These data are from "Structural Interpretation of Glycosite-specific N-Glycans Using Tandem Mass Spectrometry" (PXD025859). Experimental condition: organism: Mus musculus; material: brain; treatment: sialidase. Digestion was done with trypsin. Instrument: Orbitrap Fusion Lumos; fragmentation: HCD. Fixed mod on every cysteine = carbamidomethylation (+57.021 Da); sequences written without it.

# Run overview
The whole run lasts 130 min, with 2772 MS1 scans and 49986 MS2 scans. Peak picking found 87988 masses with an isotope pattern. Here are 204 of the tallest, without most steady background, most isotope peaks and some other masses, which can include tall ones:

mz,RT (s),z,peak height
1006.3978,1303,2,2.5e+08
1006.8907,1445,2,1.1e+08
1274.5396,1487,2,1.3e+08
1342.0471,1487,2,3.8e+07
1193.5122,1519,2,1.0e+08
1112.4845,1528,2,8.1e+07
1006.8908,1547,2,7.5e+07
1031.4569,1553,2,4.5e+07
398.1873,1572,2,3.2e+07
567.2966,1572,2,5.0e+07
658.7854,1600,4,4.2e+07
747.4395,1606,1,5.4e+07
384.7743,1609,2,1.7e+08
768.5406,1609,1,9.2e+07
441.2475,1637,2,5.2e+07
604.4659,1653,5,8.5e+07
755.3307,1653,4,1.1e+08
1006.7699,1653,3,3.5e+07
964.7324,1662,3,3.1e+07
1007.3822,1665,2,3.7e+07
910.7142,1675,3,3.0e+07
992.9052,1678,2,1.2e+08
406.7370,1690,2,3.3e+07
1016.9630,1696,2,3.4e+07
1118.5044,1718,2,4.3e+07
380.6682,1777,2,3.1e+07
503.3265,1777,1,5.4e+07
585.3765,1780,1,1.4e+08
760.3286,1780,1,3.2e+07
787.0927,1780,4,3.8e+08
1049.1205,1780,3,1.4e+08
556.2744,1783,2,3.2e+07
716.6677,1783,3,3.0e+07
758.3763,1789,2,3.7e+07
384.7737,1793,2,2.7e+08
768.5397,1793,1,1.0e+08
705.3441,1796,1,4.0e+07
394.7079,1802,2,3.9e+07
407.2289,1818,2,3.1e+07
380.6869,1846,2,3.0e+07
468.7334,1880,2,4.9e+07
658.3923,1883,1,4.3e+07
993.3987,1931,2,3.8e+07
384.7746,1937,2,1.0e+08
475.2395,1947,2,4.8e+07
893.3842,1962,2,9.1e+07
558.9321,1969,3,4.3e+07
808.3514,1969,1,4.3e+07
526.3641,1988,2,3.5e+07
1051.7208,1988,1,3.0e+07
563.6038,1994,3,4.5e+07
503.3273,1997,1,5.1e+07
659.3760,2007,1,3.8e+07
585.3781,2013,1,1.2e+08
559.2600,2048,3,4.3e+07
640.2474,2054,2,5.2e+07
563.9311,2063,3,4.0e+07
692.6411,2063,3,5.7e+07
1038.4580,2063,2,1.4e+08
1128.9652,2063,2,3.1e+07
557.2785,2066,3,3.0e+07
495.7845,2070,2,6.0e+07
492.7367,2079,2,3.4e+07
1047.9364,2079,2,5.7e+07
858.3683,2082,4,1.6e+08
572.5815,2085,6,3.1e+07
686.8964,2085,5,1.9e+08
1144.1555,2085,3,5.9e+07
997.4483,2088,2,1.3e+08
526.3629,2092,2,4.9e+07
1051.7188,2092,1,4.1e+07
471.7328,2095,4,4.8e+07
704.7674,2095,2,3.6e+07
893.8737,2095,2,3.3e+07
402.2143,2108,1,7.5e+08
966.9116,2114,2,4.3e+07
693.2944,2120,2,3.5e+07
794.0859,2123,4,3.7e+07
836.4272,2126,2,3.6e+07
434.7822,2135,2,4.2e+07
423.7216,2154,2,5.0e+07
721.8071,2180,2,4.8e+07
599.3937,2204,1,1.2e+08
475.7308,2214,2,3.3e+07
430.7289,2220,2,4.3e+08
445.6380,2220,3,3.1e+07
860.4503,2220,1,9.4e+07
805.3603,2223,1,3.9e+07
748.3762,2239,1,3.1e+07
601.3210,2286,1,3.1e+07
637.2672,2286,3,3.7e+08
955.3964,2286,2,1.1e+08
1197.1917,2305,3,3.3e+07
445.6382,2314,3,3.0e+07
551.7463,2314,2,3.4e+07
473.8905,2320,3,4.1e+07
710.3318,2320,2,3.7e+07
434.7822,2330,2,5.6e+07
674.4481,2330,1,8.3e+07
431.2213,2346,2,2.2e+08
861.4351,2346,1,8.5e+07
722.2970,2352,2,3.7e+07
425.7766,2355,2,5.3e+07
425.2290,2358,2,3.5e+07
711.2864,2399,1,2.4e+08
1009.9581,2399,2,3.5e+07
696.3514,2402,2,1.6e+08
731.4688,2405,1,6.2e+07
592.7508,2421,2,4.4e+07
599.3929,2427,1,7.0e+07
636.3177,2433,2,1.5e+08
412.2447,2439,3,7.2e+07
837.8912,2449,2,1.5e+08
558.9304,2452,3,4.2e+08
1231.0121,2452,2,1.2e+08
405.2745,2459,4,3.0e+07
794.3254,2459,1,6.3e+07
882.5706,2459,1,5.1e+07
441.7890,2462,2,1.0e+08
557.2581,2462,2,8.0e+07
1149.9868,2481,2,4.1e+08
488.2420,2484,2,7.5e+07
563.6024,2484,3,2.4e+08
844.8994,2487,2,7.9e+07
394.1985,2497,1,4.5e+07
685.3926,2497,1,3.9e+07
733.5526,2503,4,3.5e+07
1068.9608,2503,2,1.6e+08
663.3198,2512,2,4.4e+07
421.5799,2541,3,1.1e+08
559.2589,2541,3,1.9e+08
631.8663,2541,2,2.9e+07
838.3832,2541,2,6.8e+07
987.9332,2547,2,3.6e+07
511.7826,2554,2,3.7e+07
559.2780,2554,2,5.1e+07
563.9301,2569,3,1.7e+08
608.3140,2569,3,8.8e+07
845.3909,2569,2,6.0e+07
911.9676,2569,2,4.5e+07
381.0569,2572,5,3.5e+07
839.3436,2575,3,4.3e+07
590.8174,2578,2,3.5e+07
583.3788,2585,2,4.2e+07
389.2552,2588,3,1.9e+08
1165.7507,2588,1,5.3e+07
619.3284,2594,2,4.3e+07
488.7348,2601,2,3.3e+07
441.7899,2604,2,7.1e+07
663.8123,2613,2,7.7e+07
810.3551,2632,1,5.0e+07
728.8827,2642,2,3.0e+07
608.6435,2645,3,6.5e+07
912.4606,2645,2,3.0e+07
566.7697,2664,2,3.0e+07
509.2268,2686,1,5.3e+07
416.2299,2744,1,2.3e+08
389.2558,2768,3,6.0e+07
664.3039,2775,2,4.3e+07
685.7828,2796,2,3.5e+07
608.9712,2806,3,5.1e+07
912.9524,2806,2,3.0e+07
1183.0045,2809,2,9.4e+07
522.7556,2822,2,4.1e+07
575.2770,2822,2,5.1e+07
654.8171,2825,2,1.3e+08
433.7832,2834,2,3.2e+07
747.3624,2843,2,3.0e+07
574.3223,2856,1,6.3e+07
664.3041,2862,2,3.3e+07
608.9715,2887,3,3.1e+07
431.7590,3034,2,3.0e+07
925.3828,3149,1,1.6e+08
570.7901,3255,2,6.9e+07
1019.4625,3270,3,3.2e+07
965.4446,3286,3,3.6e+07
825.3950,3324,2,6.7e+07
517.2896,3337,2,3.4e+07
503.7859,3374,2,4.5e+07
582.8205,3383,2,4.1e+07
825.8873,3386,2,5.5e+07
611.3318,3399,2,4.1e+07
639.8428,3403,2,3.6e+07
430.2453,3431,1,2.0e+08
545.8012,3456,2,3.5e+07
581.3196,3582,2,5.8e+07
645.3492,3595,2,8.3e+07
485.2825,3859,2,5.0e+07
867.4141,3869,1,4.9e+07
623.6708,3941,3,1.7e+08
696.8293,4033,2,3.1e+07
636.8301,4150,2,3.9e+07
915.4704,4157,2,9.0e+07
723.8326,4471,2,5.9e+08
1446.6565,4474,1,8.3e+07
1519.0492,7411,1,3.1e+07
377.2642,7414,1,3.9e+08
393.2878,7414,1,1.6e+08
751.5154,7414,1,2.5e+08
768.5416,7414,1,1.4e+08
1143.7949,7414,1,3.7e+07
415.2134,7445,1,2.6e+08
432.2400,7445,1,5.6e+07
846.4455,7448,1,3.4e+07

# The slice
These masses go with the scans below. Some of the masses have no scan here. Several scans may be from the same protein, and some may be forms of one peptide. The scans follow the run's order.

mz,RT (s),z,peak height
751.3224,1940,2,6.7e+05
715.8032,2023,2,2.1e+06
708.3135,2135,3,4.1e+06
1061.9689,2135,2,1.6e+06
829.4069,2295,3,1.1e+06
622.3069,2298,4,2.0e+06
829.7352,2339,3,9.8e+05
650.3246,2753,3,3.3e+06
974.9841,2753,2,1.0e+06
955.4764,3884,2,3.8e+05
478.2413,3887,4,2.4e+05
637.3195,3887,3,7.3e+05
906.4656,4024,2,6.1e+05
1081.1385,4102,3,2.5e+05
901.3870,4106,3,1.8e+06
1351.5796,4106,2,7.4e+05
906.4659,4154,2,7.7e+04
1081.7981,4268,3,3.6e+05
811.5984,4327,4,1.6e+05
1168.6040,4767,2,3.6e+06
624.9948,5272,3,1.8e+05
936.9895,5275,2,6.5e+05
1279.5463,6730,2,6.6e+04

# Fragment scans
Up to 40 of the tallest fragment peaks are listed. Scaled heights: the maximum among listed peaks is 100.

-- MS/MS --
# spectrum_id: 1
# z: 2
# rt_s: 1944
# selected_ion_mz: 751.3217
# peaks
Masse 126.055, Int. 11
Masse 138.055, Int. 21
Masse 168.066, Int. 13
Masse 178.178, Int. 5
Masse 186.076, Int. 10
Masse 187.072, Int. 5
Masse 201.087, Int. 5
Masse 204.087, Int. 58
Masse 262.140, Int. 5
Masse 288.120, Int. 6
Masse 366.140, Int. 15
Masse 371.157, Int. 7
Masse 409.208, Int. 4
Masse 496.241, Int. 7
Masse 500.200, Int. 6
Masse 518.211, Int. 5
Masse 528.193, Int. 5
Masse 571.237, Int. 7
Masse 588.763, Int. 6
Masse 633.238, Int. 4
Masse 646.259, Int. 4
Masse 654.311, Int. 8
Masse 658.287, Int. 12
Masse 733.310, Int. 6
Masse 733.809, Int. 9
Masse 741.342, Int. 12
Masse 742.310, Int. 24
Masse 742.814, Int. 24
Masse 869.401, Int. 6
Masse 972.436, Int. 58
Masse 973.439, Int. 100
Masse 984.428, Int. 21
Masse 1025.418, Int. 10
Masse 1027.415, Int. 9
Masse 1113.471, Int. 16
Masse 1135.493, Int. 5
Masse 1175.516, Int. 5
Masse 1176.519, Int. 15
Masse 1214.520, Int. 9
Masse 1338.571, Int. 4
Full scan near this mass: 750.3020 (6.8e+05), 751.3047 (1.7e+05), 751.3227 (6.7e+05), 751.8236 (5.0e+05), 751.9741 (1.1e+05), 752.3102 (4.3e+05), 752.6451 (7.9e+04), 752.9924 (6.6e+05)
Fragment matches:
mz,ion
262.140,y2
409.208,y3
496.241,y4
654.311,y6
741.342,y7
869.401,y8
984.428,y9
1113.471,y10
1214.520,y11
658.287,y12 2+
187.072,b2
288.120,b3
518.211,b5
633.238,b6
371.157,b4-H2O
500.200,b5-H2O
742.310,parent-H2O 2+
742.814,parent-H2O 2+ iso1
Best match: ADTTEDQSGTSFDK
Est. probability: 99%

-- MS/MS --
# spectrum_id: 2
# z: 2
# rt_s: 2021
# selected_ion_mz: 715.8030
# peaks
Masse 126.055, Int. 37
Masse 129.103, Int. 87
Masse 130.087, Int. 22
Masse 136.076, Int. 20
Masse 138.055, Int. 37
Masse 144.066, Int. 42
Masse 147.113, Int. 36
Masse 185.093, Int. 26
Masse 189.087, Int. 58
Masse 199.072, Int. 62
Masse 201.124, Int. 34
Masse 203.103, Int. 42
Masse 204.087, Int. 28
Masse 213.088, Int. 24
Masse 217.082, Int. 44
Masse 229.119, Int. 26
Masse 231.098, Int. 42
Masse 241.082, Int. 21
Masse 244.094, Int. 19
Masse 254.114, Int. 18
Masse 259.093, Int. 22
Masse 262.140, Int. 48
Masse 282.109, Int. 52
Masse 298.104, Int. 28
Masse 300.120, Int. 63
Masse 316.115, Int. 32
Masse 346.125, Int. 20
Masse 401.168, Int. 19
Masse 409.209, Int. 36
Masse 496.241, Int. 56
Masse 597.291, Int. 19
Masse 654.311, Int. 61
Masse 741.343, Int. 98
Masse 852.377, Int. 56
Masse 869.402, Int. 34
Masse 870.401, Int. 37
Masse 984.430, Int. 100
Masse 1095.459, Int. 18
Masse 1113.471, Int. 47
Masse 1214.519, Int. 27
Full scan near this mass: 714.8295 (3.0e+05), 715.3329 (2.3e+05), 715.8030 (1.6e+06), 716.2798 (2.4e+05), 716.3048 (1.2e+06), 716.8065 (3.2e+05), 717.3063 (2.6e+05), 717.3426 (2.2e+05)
Against scan 1, the neutral mass is about 71.04 Da lighter. Shared peaks include that scan's y3, y4, y6, y7, y8, y9, y10 and y11. Moved by the same mass: scan 1's b3 to 217.082 (b2 here).
Fragment matches:
mz,ion
147.113,y1
262.140,y2
409.209,y3
496.241,y4
597.291,y5
654.311,y6
741.343,y7
869.402,y8
984.430,y9
1113.471,y10
1214.519,y11
217.082,b2
129.103,y1-H2O
130.087,y1-NH3
852.377,y8-NH3
1095.459,y10-H2O
199.072,b2-H2O
300.120,b3-H2O
189.087,a2
185.093,int(TT-H2O)
203.103,int(TT)
213.088,int(TE-H2O)
231.098,int(TE)
244.094,int(DQ)
346.125,int(TED)
870.401,y8 iso1
Best match: DTTEDQSGTSFDK
Est. probability: 99%

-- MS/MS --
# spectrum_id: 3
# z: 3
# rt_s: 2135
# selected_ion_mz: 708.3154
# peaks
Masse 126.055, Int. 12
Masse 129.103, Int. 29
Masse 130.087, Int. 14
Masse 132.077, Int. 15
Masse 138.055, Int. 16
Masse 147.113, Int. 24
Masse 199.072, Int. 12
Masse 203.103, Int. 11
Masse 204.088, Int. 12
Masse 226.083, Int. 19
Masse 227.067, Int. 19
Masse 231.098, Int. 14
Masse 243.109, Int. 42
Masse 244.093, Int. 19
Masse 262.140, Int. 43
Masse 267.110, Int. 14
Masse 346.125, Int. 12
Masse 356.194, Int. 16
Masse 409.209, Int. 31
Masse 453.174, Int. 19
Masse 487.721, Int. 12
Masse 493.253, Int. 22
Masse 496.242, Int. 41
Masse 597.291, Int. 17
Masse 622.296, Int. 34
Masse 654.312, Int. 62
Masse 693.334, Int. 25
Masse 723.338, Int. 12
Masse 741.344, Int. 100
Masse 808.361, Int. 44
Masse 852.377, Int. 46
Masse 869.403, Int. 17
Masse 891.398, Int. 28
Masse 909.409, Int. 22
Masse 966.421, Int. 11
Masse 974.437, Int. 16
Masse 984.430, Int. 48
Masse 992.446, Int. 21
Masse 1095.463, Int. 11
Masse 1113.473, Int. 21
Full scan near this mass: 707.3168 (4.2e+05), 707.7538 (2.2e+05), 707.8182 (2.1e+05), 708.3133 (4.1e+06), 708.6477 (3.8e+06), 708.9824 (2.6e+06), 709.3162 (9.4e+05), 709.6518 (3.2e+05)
Compared with scan 1, the neutral mass is about 621.30 Da heavier. Recurring here: that scan's y2, y3, y4, y6, y7, y8, y9 and y10. Moved by the same mass: that scan's b2 to 808.361 (b7 here), b3 to 909.409 (b8 here).
Fragment matches:
mz,ion
147.113,y1
262.140,y2
409.209,y3
496.242,y4
597.291,y5
654.312,y6
741.344,y7
869.403,y8
984.430,y9
1113.473,y10
243.109,b2
356.194,b3
493.253,b4
622.296,b5
693.334,b6
808.361,b7
909.409,b8
129.103,y1-H2O
130.087,y1-NH3
723.338,y7-H2O
852.377,y8-NH3
966.421,y9-H2O
1095.463,y10-H2O
226.083,b2-NH3
891.398,b8-H2O
992.446,b9-H2O
203.103,int(TT)
231.098,int(TE)
244.093,int(DQ)
267.110,int(HE)
346.125,int(TED)
453.174,int(HEAD)
Best match: NQIHEADTTEDQSGTSFDK
Est. probability: 99%

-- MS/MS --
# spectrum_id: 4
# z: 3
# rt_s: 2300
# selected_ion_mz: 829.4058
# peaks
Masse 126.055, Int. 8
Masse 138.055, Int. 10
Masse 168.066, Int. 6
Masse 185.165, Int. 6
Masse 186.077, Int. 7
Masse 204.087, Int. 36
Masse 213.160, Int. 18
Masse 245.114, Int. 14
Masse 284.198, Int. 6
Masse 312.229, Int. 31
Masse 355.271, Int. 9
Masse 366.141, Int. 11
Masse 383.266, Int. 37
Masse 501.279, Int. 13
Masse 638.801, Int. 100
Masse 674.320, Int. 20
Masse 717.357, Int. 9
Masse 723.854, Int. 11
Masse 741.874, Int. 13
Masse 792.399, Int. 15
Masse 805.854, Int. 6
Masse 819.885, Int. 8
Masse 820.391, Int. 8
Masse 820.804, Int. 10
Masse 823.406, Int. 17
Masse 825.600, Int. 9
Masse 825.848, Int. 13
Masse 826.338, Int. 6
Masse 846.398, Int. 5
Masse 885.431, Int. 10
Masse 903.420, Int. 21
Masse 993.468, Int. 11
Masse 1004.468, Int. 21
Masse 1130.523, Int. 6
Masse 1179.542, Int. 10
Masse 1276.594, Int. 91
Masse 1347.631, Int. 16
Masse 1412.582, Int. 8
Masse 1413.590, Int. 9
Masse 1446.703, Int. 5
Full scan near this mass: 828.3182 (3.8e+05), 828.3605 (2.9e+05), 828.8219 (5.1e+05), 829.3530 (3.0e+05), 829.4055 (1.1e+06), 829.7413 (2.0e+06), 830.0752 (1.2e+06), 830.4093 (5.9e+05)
Fragment matches:
mz,ion
501.279,y4
717.357,y6
846.398,y7
903.420,y8
1004.468,y9
1130.523,y21 2+
741.874,b14 2+
792.399,b15 2+
885.431,b17 2+
993.468,b19 2+
823.406,parent-H2O 3+
Best match: IISAHGCKVDNSSLTGESEPQTR
Est. probability: 90%

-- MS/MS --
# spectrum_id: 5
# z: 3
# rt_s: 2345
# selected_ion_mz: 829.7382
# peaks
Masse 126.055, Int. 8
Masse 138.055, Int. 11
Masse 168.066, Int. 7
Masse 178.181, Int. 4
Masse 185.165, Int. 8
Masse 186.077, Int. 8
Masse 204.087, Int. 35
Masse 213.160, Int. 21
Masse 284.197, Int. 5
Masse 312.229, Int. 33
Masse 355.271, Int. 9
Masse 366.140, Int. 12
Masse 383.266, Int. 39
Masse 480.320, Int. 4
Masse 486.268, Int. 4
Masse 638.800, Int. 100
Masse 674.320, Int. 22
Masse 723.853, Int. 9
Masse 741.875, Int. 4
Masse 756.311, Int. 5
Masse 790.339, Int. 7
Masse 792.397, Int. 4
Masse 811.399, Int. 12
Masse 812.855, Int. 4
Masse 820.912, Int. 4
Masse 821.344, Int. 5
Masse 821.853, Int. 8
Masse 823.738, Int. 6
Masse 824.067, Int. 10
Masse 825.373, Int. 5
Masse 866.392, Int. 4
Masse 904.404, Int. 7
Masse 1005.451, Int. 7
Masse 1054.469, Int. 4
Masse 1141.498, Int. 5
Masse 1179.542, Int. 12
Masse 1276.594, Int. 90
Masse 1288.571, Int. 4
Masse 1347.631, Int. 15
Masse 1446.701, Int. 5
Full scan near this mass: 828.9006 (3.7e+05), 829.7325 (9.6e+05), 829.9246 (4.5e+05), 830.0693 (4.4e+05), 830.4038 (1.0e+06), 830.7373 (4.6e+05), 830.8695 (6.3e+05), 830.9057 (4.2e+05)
Fragment matches:
mz,ion
904.404,y8
1005.451,y9
741.875,b14 2+
792.397,b15 2+
820.912,b16 2+
Best match: IISAHGCKVDNSSLTGESEPQ(deam)TR
Est. probability: 45%

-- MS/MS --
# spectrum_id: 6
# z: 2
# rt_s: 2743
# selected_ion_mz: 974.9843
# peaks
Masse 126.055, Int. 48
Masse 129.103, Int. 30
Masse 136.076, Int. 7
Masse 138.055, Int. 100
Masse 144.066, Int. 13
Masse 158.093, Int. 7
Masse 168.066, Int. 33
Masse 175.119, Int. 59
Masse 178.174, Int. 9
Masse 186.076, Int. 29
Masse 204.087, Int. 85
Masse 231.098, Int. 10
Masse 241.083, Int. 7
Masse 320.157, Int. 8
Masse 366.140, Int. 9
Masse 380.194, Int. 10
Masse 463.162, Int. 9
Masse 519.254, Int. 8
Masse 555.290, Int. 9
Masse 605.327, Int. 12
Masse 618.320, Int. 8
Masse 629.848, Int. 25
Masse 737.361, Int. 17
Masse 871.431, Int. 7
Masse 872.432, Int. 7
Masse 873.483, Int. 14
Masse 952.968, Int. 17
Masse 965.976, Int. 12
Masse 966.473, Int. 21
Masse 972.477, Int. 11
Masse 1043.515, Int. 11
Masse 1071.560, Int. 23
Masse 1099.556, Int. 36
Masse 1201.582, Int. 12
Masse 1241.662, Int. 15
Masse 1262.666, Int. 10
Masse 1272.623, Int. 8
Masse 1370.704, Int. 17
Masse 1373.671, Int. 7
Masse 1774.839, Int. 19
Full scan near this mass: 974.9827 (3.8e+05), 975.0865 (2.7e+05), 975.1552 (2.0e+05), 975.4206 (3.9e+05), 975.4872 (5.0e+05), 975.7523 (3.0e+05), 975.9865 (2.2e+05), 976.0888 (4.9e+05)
Fragment matches:
mz,ion
175.119,y1
519.254,y5
618.320,y6
873.483,y9
629.848,y13 2+
463.162,b4
1774.839,b18
158.093,y1-NH3
1241.662,y13-NH3
1370.704,y14-NH3
872.432,y17-NH3 2+
965.976,parent-H2O 2+
966.473,parent-NH3 2+
Best match: STNCVEGTARGVVVATGDR
Est. probability: 90%

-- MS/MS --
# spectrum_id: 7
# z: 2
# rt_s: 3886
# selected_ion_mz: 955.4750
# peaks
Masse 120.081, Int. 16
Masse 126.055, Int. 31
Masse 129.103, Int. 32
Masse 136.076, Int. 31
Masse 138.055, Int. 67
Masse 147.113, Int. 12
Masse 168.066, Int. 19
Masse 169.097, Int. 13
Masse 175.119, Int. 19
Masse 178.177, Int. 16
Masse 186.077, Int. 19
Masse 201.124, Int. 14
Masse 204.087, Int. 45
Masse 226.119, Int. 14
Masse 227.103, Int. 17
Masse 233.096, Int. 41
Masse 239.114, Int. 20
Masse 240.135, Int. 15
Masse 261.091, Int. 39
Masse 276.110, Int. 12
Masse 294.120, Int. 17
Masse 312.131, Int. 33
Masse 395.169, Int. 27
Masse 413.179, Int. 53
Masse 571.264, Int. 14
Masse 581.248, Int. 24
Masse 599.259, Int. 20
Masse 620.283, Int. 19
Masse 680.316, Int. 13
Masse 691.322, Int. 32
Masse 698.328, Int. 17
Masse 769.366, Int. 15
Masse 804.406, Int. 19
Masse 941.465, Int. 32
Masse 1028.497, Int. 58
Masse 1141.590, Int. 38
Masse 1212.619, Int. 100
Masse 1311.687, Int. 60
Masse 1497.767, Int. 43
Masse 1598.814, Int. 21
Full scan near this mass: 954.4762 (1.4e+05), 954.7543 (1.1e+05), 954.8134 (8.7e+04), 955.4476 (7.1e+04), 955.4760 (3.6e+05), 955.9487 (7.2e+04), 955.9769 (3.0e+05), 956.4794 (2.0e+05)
Fragment matches:
mz,ion
175.119,y1
620.283,y5
691.322,y6
804.406,y7
941.465,y8
1028.497,y9
1141.590,y10
1212.619,y11
1311.687,y12
1497.767,y13
1598.814,y14
312.131,b3
413.179,b4
599.259,b5
698.328,b6
769.366,b7
294.120,b3-H2O
395.169,b4-H2O
581.248,b5-H2O
680.316,b6-H2O
571.264,a5
201.124,int(LS)
239.114,int(HT)
Best match: SSHTWVALSHIAGLCN(deam)R
Est. probability: 95%

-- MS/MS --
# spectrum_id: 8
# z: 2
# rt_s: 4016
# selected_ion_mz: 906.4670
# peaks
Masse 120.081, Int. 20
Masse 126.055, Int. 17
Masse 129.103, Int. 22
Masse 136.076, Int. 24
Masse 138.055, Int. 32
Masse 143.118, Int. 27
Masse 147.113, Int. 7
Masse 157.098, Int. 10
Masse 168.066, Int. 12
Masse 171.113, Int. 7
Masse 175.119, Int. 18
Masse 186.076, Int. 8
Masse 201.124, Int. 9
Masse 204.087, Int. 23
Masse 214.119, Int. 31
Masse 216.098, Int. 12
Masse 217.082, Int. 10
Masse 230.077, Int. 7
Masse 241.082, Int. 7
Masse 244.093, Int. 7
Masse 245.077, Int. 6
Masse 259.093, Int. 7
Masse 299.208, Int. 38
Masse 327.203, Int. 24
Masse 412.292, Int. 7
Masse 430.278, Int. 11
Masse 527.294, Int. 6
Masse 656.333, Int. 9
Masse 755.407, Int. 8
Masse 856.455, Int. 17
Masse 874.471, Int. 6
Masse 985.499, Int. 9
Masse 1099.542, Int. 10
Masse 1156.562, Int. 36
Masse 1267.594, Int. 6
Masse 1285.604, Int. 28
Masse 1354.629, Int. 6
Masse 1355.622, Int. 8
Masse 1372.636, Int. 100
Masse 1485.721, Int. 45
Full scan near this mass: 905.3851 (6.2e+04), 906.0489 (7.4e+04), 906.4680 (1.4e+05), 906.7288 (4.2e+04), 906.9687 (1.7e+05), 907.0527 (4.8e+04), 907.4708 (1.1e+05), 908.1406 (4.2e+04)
Fragment matches: none made
Best match: unassigned

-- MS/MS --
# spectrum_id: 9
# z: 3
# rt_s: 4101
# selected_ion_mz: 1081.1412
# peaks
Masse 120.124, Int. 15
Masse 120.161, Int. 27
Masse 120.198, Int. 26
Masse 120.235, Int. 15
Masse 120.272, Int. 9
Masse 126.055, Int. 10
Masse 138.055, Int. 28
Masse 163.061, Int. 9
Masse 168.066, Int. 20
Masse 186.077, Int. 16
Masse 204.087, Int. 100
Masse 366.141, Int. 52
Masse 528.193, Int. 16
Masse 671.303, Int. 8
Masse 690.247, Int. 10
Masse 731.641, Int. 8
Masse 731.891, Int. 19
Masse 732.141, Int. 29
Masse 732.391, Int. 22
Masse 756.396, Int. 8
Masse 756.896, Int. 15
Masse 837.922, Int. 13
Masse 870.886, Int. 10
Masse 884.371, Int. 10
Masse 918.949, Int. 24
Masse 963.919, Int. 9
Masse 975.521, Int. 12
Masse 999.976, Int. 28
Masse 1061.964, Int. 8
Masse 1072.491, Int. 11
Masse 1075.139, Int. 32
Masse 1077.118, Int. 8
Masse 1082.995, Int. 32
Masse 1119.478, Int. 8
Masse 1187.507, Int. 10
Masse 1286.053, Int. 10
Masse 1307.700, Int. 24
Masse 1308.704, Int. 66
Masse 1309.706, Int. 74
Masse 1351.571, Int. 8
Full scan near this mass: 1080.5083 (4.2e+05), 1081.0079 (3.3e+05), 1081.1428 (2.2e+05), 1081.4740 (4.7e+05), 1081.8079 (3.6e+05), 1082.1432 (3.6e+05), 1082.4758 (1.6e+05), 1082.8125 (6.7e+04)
Fragment matches:
mz,ion
884.371,y16 2+
1061.964,y19 2+
1286.053,y22 2+
1351.571,y23 2+
671.303,b6
1119.478,b9
870.886,b14 2+
963.919,b16 2+
1075.139,parent-H2O 3+
Best match: MTVAHMWFDNQIHEADTTEDQSGTSFDK
Est. probability: 60%

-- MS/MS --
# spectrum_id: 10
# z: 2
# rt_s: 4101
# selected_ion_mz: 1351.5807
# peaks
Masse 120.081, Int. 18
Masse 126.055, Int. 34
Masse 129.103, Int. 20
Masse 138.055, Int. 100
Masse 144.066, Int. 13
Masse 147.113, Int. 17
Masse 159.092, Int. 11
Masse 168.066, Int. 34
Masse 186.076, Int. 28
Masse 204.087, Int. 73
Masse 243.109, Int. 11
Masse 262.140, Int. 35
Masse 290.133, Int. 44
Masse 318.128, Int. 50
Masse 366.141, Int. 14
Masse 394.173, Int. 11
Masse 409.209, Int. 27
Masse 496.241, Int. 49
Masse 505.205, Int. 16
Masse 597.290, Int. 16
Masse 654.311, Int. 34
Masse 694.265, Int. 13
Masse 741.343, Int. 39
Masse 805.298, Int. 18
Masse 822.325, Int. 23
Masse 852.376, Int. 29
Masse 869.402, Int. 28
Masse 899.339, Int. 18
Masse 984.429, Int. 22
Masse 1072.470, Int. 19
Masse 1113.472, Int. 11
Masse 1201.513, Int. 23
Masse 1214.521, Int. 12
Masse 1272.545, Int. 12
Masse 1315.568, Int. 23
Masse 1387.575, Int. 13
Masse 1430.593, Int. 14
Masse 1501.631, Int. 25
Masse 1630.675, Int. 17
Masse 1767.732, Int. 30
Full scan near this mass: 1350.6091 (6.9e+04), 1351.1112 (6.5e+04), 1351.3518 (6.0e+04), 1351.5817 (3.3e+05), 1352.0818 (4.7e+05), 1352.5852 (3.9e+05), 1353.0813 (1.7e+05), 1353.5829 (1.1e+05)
Relative to scan 3, the neutral mass is about 579.22 Da heavier. The peaks in common include scan 3's y3, y4, y5, y6, y7, y8, y9 and y10. Shifted by that mass: that scan's b2 to 822.325 (b6 here), b4 to 1072.470 (b8 here), b5 to 1201.513 (b9 here), b6 to 1272.545 (b10 here), b7 to 1387.575 (b11 here).
Fragment matches:
mz,ion
147.113,y1
262.140,y2
409.209,y3
496.241,y4
597.290,y5
654.311,y6
741.343,y7
869.402,y8
984.429,y9
1113.472,y10
1214.521,y11
1315.568,y12
1430.593,y13
1501.631,y14
1630.675,y15
1767.732,y16
318.128,b2
694.265,b5
822.325,b6
1072.470,b8
1201.513,b9
1272.545,b10
1387.575,b11
129.103,y1-H2O
852.376,y8-NH3
805.298,b6-NH3
290.133,a2
243.109,int(NQ)
505.205,int(FDNQ)
120.081,F immonium
159.092,W immonium
Best match: MWFDNQIHEADTTEDQSGTSFDK
Est. probability: 99%

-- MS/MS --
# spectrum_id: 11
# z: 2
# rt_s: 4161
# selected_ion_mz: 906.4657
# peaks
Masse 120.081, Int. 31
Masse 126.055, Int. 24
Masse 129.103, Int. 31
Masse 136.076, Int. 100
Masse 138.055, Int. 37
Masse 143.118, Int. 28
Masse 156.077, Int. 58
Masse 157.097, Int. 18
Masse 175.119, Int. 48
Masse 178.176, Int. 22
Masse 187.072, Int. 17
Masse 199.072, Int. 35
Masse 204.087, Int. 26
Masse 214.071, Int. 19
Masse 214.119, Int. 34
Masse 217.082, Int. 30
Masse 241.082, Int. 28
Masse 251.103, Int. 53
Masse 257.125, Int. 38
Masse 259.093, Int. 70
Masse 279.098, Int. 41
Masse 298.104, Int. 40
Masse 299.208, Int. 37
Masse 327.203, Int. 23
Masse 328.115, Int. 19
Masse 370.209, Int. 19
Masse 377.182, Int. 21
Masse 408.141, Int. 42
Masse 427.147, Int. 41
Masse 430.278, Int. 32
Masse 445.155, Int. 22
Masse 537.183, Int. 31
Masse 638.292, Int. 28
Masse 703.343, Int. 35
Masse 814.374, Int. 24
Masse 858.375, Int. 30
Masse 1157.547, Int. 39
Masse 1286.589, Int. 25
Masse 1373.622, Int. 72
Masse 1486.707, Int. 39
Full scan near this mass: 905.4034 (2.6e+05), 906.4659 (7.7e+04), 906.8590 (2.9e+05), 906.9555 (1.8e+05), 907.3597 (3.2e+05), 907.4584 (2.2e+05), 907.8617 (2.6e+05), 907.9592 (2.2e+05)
Fragment matches: none made
Best match: unidentified

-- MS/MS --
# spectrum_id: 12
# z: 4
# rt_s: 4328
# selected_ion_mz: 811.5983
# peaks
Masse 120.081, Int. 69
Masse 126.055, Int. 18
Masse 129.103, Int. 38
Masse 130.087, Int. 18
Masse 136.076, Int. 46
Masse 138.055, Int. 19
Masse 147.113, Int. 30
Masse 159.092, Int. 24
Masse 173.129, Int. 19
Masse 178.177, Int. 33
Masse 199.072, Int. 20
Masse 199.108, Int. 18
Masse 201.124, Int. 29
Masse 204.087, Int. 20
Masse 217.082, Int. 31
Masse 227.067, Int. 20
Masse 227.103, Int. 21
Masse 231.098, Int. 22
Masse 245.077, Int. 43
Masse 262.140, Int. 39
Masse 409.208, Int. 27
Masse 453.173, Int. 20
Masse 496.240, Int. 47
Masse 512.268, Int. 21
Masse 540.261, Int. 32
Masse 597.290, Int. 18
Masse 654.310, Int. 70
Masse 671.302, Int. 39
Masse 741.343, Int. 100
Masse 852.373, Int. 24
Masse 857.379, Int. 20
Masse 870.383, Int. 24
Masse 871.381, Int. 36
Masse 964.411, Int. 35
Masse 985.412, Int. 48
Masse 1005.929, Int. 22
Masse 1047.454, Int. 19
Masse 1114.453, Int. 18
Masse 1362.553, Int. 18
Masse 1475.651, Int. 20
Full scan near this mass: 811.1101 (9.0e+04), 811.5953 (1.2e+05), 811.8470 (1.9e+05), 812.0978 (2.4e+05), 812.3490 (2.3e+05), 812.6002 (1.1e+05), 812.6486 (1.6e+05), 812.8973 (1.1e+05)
Against scan 10, the neutral mass is about 541.22 Da heavier. The peaks in common include scan 10's y1, y2, y3, y4, y5, y6 and y7.
Fragment matches:
mz,ion
147.113,y1
262.140,y2
409.208,y3
496.240,y4
597.290,y5
654.310,y6
741.343,y7
870.383,y8
985.412,y9
1114.453,y10
1005.929,y18 2+
540.261,b5
671.302,b6
857.379,b7
1362.553,b11
1475.651,b12
871.381,b14 2+
964.411,b16 2+
129.103,y1-H2O
130.087,y1-NH3
852.373,y8-H2O
512.268,a5
173.129,int(TV-CO)
199.072,int(DT-H2O)
201.124,int(TV)
217.082,int(DT)
227.067,int(ED-H2O)
231.098,int(TE)
245.077,int(ED)
453.173,int(HEAD)
120.081,F immonium
159.092,W immonium
Best match: MTVAHMWFDNQ(deam)IHEADTTEDQ(deam)SGTSFDK
Est. probability: 85%
Competing matches: MTVAHMWFDN(deam)QIHEADTTEDQ(deam)SGTSFDK 10%

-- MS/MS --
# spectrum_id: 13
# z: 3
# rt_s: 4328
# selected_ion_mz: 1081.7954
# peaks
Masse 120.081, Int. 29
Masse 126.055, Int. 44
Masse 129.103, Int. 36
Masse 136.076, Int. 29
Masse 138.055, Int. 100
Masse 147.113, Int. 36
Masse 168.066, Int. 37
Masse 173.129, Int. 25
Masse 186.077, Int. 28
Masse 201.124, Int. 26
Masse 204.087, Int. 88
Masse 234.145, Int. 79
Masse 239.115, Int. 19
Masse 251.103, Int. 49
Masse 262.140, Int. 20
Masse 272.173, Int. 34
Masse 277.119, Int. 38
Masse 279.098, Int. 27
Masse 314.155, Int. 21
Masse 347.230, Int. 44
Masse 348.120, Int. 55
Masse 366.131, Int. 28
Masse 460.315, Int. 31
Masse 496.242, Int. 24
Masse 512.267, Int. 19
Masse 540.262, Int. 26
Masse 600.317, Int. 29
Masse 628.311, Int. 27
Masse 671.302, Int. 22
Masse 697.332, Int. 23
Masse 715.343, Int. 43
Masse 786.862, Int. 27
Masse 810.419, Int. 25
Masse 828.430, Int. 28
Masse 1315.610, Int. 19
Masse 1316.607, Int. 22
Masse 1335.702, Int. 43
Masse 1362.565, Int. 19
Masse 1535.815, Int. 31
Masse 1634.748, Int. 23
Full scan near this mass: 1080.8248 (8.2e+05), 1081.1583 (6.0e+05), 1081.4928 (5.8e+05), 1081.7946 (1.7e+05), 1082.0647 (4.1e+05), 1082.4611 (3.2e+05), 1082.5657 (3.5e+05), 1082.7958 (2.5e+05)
Fragment matches:
mz,ion
147.113,y1
262.140,y2
496.242,y4
540.262,b5
671.302,b6
1362.565,b11
129.103,y1-H2O
314.155,b3-H2O
512.267,a5
120.081,F immonium
Best match: MTVAHMWFDNQ(deam)IHEADTTEDQ(deam)SGTSFDK
Est. probability: 30%
Competing matches: MTVAHMWFDN(deam)QIHEADTTEDQSGTSFDK as its M+1 isotope 15%; MTVAHMWFDN(deam)QIHEADTTEDQ(deam)SGTSFDK 10%

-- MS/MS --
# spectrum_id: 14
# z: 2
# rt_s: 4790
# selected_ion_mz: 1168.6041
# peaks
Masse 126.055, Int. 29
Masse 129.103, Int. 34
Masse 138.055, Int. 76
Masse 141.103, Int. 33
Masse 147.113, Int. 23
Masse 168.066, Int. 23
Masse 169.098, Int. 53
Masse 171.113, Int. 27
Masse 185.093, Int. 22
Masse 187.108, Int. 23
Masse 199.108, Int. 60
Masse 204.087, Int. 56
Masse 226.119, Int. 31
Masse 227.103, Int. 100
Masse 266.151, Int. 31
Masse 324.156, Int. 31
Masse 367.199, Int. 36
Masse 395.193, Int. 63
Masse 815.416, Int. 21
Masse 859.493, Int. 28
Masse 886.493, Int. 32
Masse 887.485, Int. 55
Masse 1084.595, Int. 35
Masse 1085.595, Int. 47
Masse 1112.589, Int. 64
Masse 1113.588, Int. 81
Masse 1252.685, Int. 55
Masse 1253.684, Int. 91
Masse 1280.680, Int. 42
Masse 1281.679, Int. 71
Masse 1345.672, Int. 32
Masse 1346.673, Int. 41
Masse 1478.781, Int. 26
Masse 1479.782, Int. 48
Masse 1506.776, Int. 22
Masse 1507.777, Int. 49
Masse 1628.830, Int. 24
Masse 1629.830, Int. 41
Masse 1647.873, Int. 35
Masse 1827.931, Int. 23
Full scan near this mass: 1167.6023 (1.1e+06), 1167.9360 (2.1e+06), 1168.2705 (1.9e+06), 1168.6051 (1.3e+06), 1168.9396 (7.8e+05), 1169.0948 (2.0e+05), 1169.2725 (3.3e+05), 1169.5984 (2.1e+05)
Fragment matches:
mz,ion
147.113,y1
129.103,y1-H2O
187.108,a2
Best match: DVAGDASESALLKCIELSSGSVK
Est. probability: 60%
Competing matches: TPPAAAVSPM(ox)QRHSISGPISTSK 10%

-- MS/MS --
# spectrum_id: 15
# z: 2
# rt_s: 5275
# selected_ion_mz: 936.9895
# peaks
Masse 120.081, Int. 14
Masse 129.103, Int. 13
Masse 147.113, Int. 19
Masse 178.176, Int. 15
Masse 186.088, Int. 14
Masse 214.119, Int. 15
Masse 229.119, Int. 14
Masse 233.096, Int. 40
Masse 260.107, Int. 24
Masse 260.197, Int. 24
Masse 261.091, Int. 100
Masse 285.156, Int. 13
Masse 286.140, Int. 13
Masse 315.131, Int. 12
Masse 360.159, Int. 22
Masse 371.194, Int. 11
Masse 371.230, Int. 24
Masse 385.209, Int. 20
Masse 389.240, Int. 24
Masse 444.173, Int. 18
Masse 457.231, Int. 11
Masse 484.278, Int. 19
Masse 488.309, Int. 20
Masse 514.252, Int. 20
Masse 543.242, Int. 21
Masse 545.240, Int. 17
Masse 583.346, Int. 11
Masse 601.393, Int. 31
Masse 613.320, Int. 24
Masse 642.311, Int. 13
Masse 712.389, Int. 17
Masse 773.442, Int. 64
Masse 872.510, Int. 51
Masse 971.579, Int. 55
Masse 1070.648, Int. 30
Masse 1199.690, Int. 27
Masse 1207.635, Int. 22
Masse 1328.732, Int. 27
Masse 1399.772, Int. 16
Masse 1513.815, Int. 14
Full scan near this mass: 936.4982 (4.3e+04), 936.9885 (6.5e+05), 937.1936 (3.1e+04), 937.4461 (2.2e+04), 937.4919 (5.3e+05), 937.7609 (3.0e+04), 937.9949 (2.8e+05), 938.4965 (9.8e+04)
Fragment matches:
mz,ion
147.113,y1
260.197,y2
389.240,y3
488.309,y4
601.393,y5
773.442,y7
872.510,y8
971.579,y9
1070.648,y10
1199.690,y11
1328.732,y12
1399.772,y13
1513.815,y14
261.091,b2
360.159,b3
545.240,b5
129.103,y1-H2O
371.230,y3-H2O
233.096,a2
186.088,int(NA)
214.119,int(VN)
229.119,int(Q(deam)V)
285.156,int(VNA)
286.140,int(GDL)
315.131,int(NAE)
371.194,int(VVGD)
385.209,int(VGDL)
444.173,int(NAEE)
457.231,int(EEVV)
Best match: MQ(deam)VNAEEVVVGDLVEIK
Est. probability: 98%

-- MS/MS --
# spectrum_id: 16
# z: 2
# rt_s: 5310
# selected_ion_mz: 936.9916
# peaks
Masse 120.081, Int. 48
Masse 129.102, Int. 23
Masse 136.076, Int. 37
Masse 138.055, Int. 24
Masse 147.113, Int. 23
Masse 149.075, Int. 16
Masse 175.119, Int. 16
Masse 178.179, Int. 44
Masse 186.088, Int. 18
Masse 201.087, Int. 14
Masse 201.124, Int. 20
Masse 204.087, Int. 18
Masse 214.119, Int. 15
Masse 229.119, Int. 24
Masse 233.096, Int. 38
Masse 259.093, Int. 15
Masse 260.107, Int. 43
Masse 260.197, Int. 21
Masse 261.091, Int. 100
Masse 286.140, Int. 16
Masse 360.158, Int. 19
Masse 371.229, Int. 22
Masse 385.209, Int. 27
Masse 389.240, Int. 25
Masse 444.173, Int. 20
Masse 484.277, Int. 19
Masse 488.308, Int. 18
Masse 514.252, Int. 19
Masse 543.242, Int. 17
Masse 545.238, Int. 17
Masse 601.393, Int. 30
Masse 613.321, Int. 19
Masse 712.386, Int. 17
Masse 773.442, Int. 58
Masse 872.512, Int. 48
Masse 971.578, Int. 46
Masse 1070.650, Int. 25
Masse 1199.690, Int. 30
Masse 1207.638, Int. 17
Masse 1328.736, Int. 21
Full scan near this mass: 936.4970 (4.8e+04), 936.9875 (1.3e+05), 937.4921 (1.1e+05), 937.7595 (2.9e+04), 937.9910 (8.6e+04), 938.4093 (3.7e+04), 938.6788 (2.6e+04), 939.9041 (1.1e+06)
Same precursor as scan 15. Recurring here: scan 15's y4, y5, y7, y8, y9, y10, y11 and y12.
Fragment matches:
mz,ion
147.113,y1
260.197,y2
389.240,y3
488.308,y4
601.393,y5
773.442,y7
872.512,y8
971.578,y9
1070.650,y10
1199.690,y11
1328.736,y12
261.091,b2
360.158,b3
545.238,b5
129.102,y1-H2O
371.229,y3-H2O
233.096,a2
186.088,int(NA)
201.087,int(AE)
201.124,int(Q(deam)V-CO)
214.119,int(VN)
229.119,int(Q(deam)V)
259.093,int(EE)
286.140,int(GDL)
385.209,int(VGDL)
444.173,int(NAEE)
Best match: MQ(deam)VNAEEVVVGDLVEIK
Est. probability: 98%

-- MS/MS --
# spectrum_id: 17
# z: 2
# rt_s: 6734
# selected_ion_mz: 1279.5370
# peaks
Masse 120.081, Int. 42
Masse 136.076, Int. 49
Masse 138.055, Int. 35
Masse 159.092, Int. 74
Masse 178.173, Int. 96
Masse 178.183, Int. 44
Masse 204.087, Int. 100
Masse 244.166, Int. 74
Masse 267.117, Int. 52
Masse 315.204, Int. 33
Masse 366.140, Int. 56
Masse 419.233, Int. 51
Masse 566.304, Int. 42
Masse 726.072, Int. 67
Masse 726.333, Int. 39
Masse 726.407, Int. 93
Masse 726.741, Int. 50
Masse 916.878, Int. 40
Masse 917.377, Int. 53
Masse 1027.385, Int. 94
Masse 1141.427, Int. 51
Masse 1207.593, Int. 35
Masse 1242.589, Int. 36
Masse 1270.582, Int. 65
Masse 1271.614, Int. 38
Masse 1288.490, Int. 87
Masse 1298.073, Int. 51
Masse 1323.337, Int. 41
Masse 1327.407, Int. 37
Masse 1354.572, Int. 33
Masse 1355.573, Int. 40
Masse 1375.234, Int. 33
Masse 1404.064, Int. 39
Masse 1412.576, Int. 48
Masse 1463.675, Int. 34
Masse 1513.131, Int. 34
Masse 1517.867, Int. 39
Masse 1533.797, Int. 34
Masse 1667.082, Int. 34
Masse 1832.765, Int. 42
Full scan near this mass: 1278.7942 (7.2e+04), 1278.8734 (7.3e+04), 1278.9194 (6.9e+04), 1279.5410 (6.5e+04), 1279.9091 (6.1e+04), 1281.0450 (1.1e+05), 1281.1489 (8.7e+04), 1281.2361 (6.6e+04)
Fragment matches:
mz,ion
419.233,y4
566.304,y5
726.333,y6
1270.582,y11
1027.385,b9
1141.427,b10
1288.490,b11
120.081,F immonium
Best match: GFAFDCDDVNFTTDNLCFVGLM
Est. probability: 90%

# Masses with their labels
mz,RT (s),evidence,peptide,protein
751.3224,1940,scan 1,ADTTEDQSGTSFDK,Atp1a3
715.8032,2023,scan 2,DTTEDQSGTSFDK,Atp1a3
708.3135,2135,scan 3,NQIHEADTTEDQSGTSFDK,Atp1a3
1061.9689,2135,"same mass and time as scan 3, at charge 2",NQIHEADTTEDQSGTSFDK,Atp1a3
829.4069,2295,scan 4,IISAHGCKVDNSSLTGESEPQTR,Atp1a3 (or a close relative)
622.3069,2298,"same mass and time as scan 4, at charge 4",IISAHGCKVDNSSLTGESEPQTR,Atp1a3 (or a close relative)
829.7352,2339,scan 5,IISAHGCKVDNSSLTGESEPQ(deam)TR (only a guess),"Atp1a3 (or a close relative), if the peptide is right"
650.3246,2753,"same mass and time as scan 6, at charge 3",STNCVEGTARGVVVATGDR,Atp1a3
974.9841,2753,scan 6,STNCVEGTARGVVVATGDR,Atp1a3
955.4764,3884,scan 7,SSHTWVALSHIAGLCN(deam)R,Atp1a3
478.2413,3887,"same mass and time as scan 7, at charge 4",SSHTWVALSHIAGLCN(deam)R,Atp1a3
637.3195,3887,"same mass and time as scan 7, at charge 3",SSHTWVALSHIAGLCN(deam)R,Atp1a3
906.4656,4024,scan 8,unlabelled,-
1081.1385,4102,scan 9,MTVAHMWFDNQIHEADTTEDQSGTSFDK (uncertain),"Atp1a3, if the peptide is right"
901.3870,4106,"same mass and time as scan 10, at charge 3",MWFDNQIHEADTTEDQSGTSFDK,Atp1a3
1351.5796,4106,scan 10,MWFDNQIHEADTTEDQSGTSFDK,Atp1a3
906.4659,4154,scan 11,unlabelled,-
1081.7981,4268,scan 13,MTVAHMWFDNQ(deam)IHEADTTEDQ(deam)SGTSFDK (only a guess),"Atp1a3, if the peptide is right"
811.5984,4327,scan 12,MTVAHMWFDNQ(deam)IHEADTTEDQ(deam)SGTSFDK (site uncertain),Atp1a3
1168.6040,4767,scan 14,DVAGDASESALLKCIELSSGSVK (uncertain),"Atp1a3, if the peptide is right"
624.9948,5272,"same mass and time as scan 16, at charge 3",MQ(deam)VNAEEVVVGDLVEIK,Atp1a3
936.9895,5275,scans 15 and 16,MQ(deam)VNAEEVVVGDLVEIK,Atp1a3
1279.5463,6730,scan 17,GFAFDCDDVNFTTDNLCFVGLM,Atp1a3

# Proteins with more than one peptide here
- Scans 1, 2, 3, 4, 6, 7, 10, 12, 15, 16 and 17: 10 peptides of Sodium/potassium-transporting ATPase subunit alpha-3 (Atp1a3, Q6PIC6). These scans cover residues 168-184, 195-217, 236-254, 376-420 and 558-579 of its 1013 residues. 1 of the peptides could also come from a close relative. Scans 5, 9, 13 and 14 may belong here too.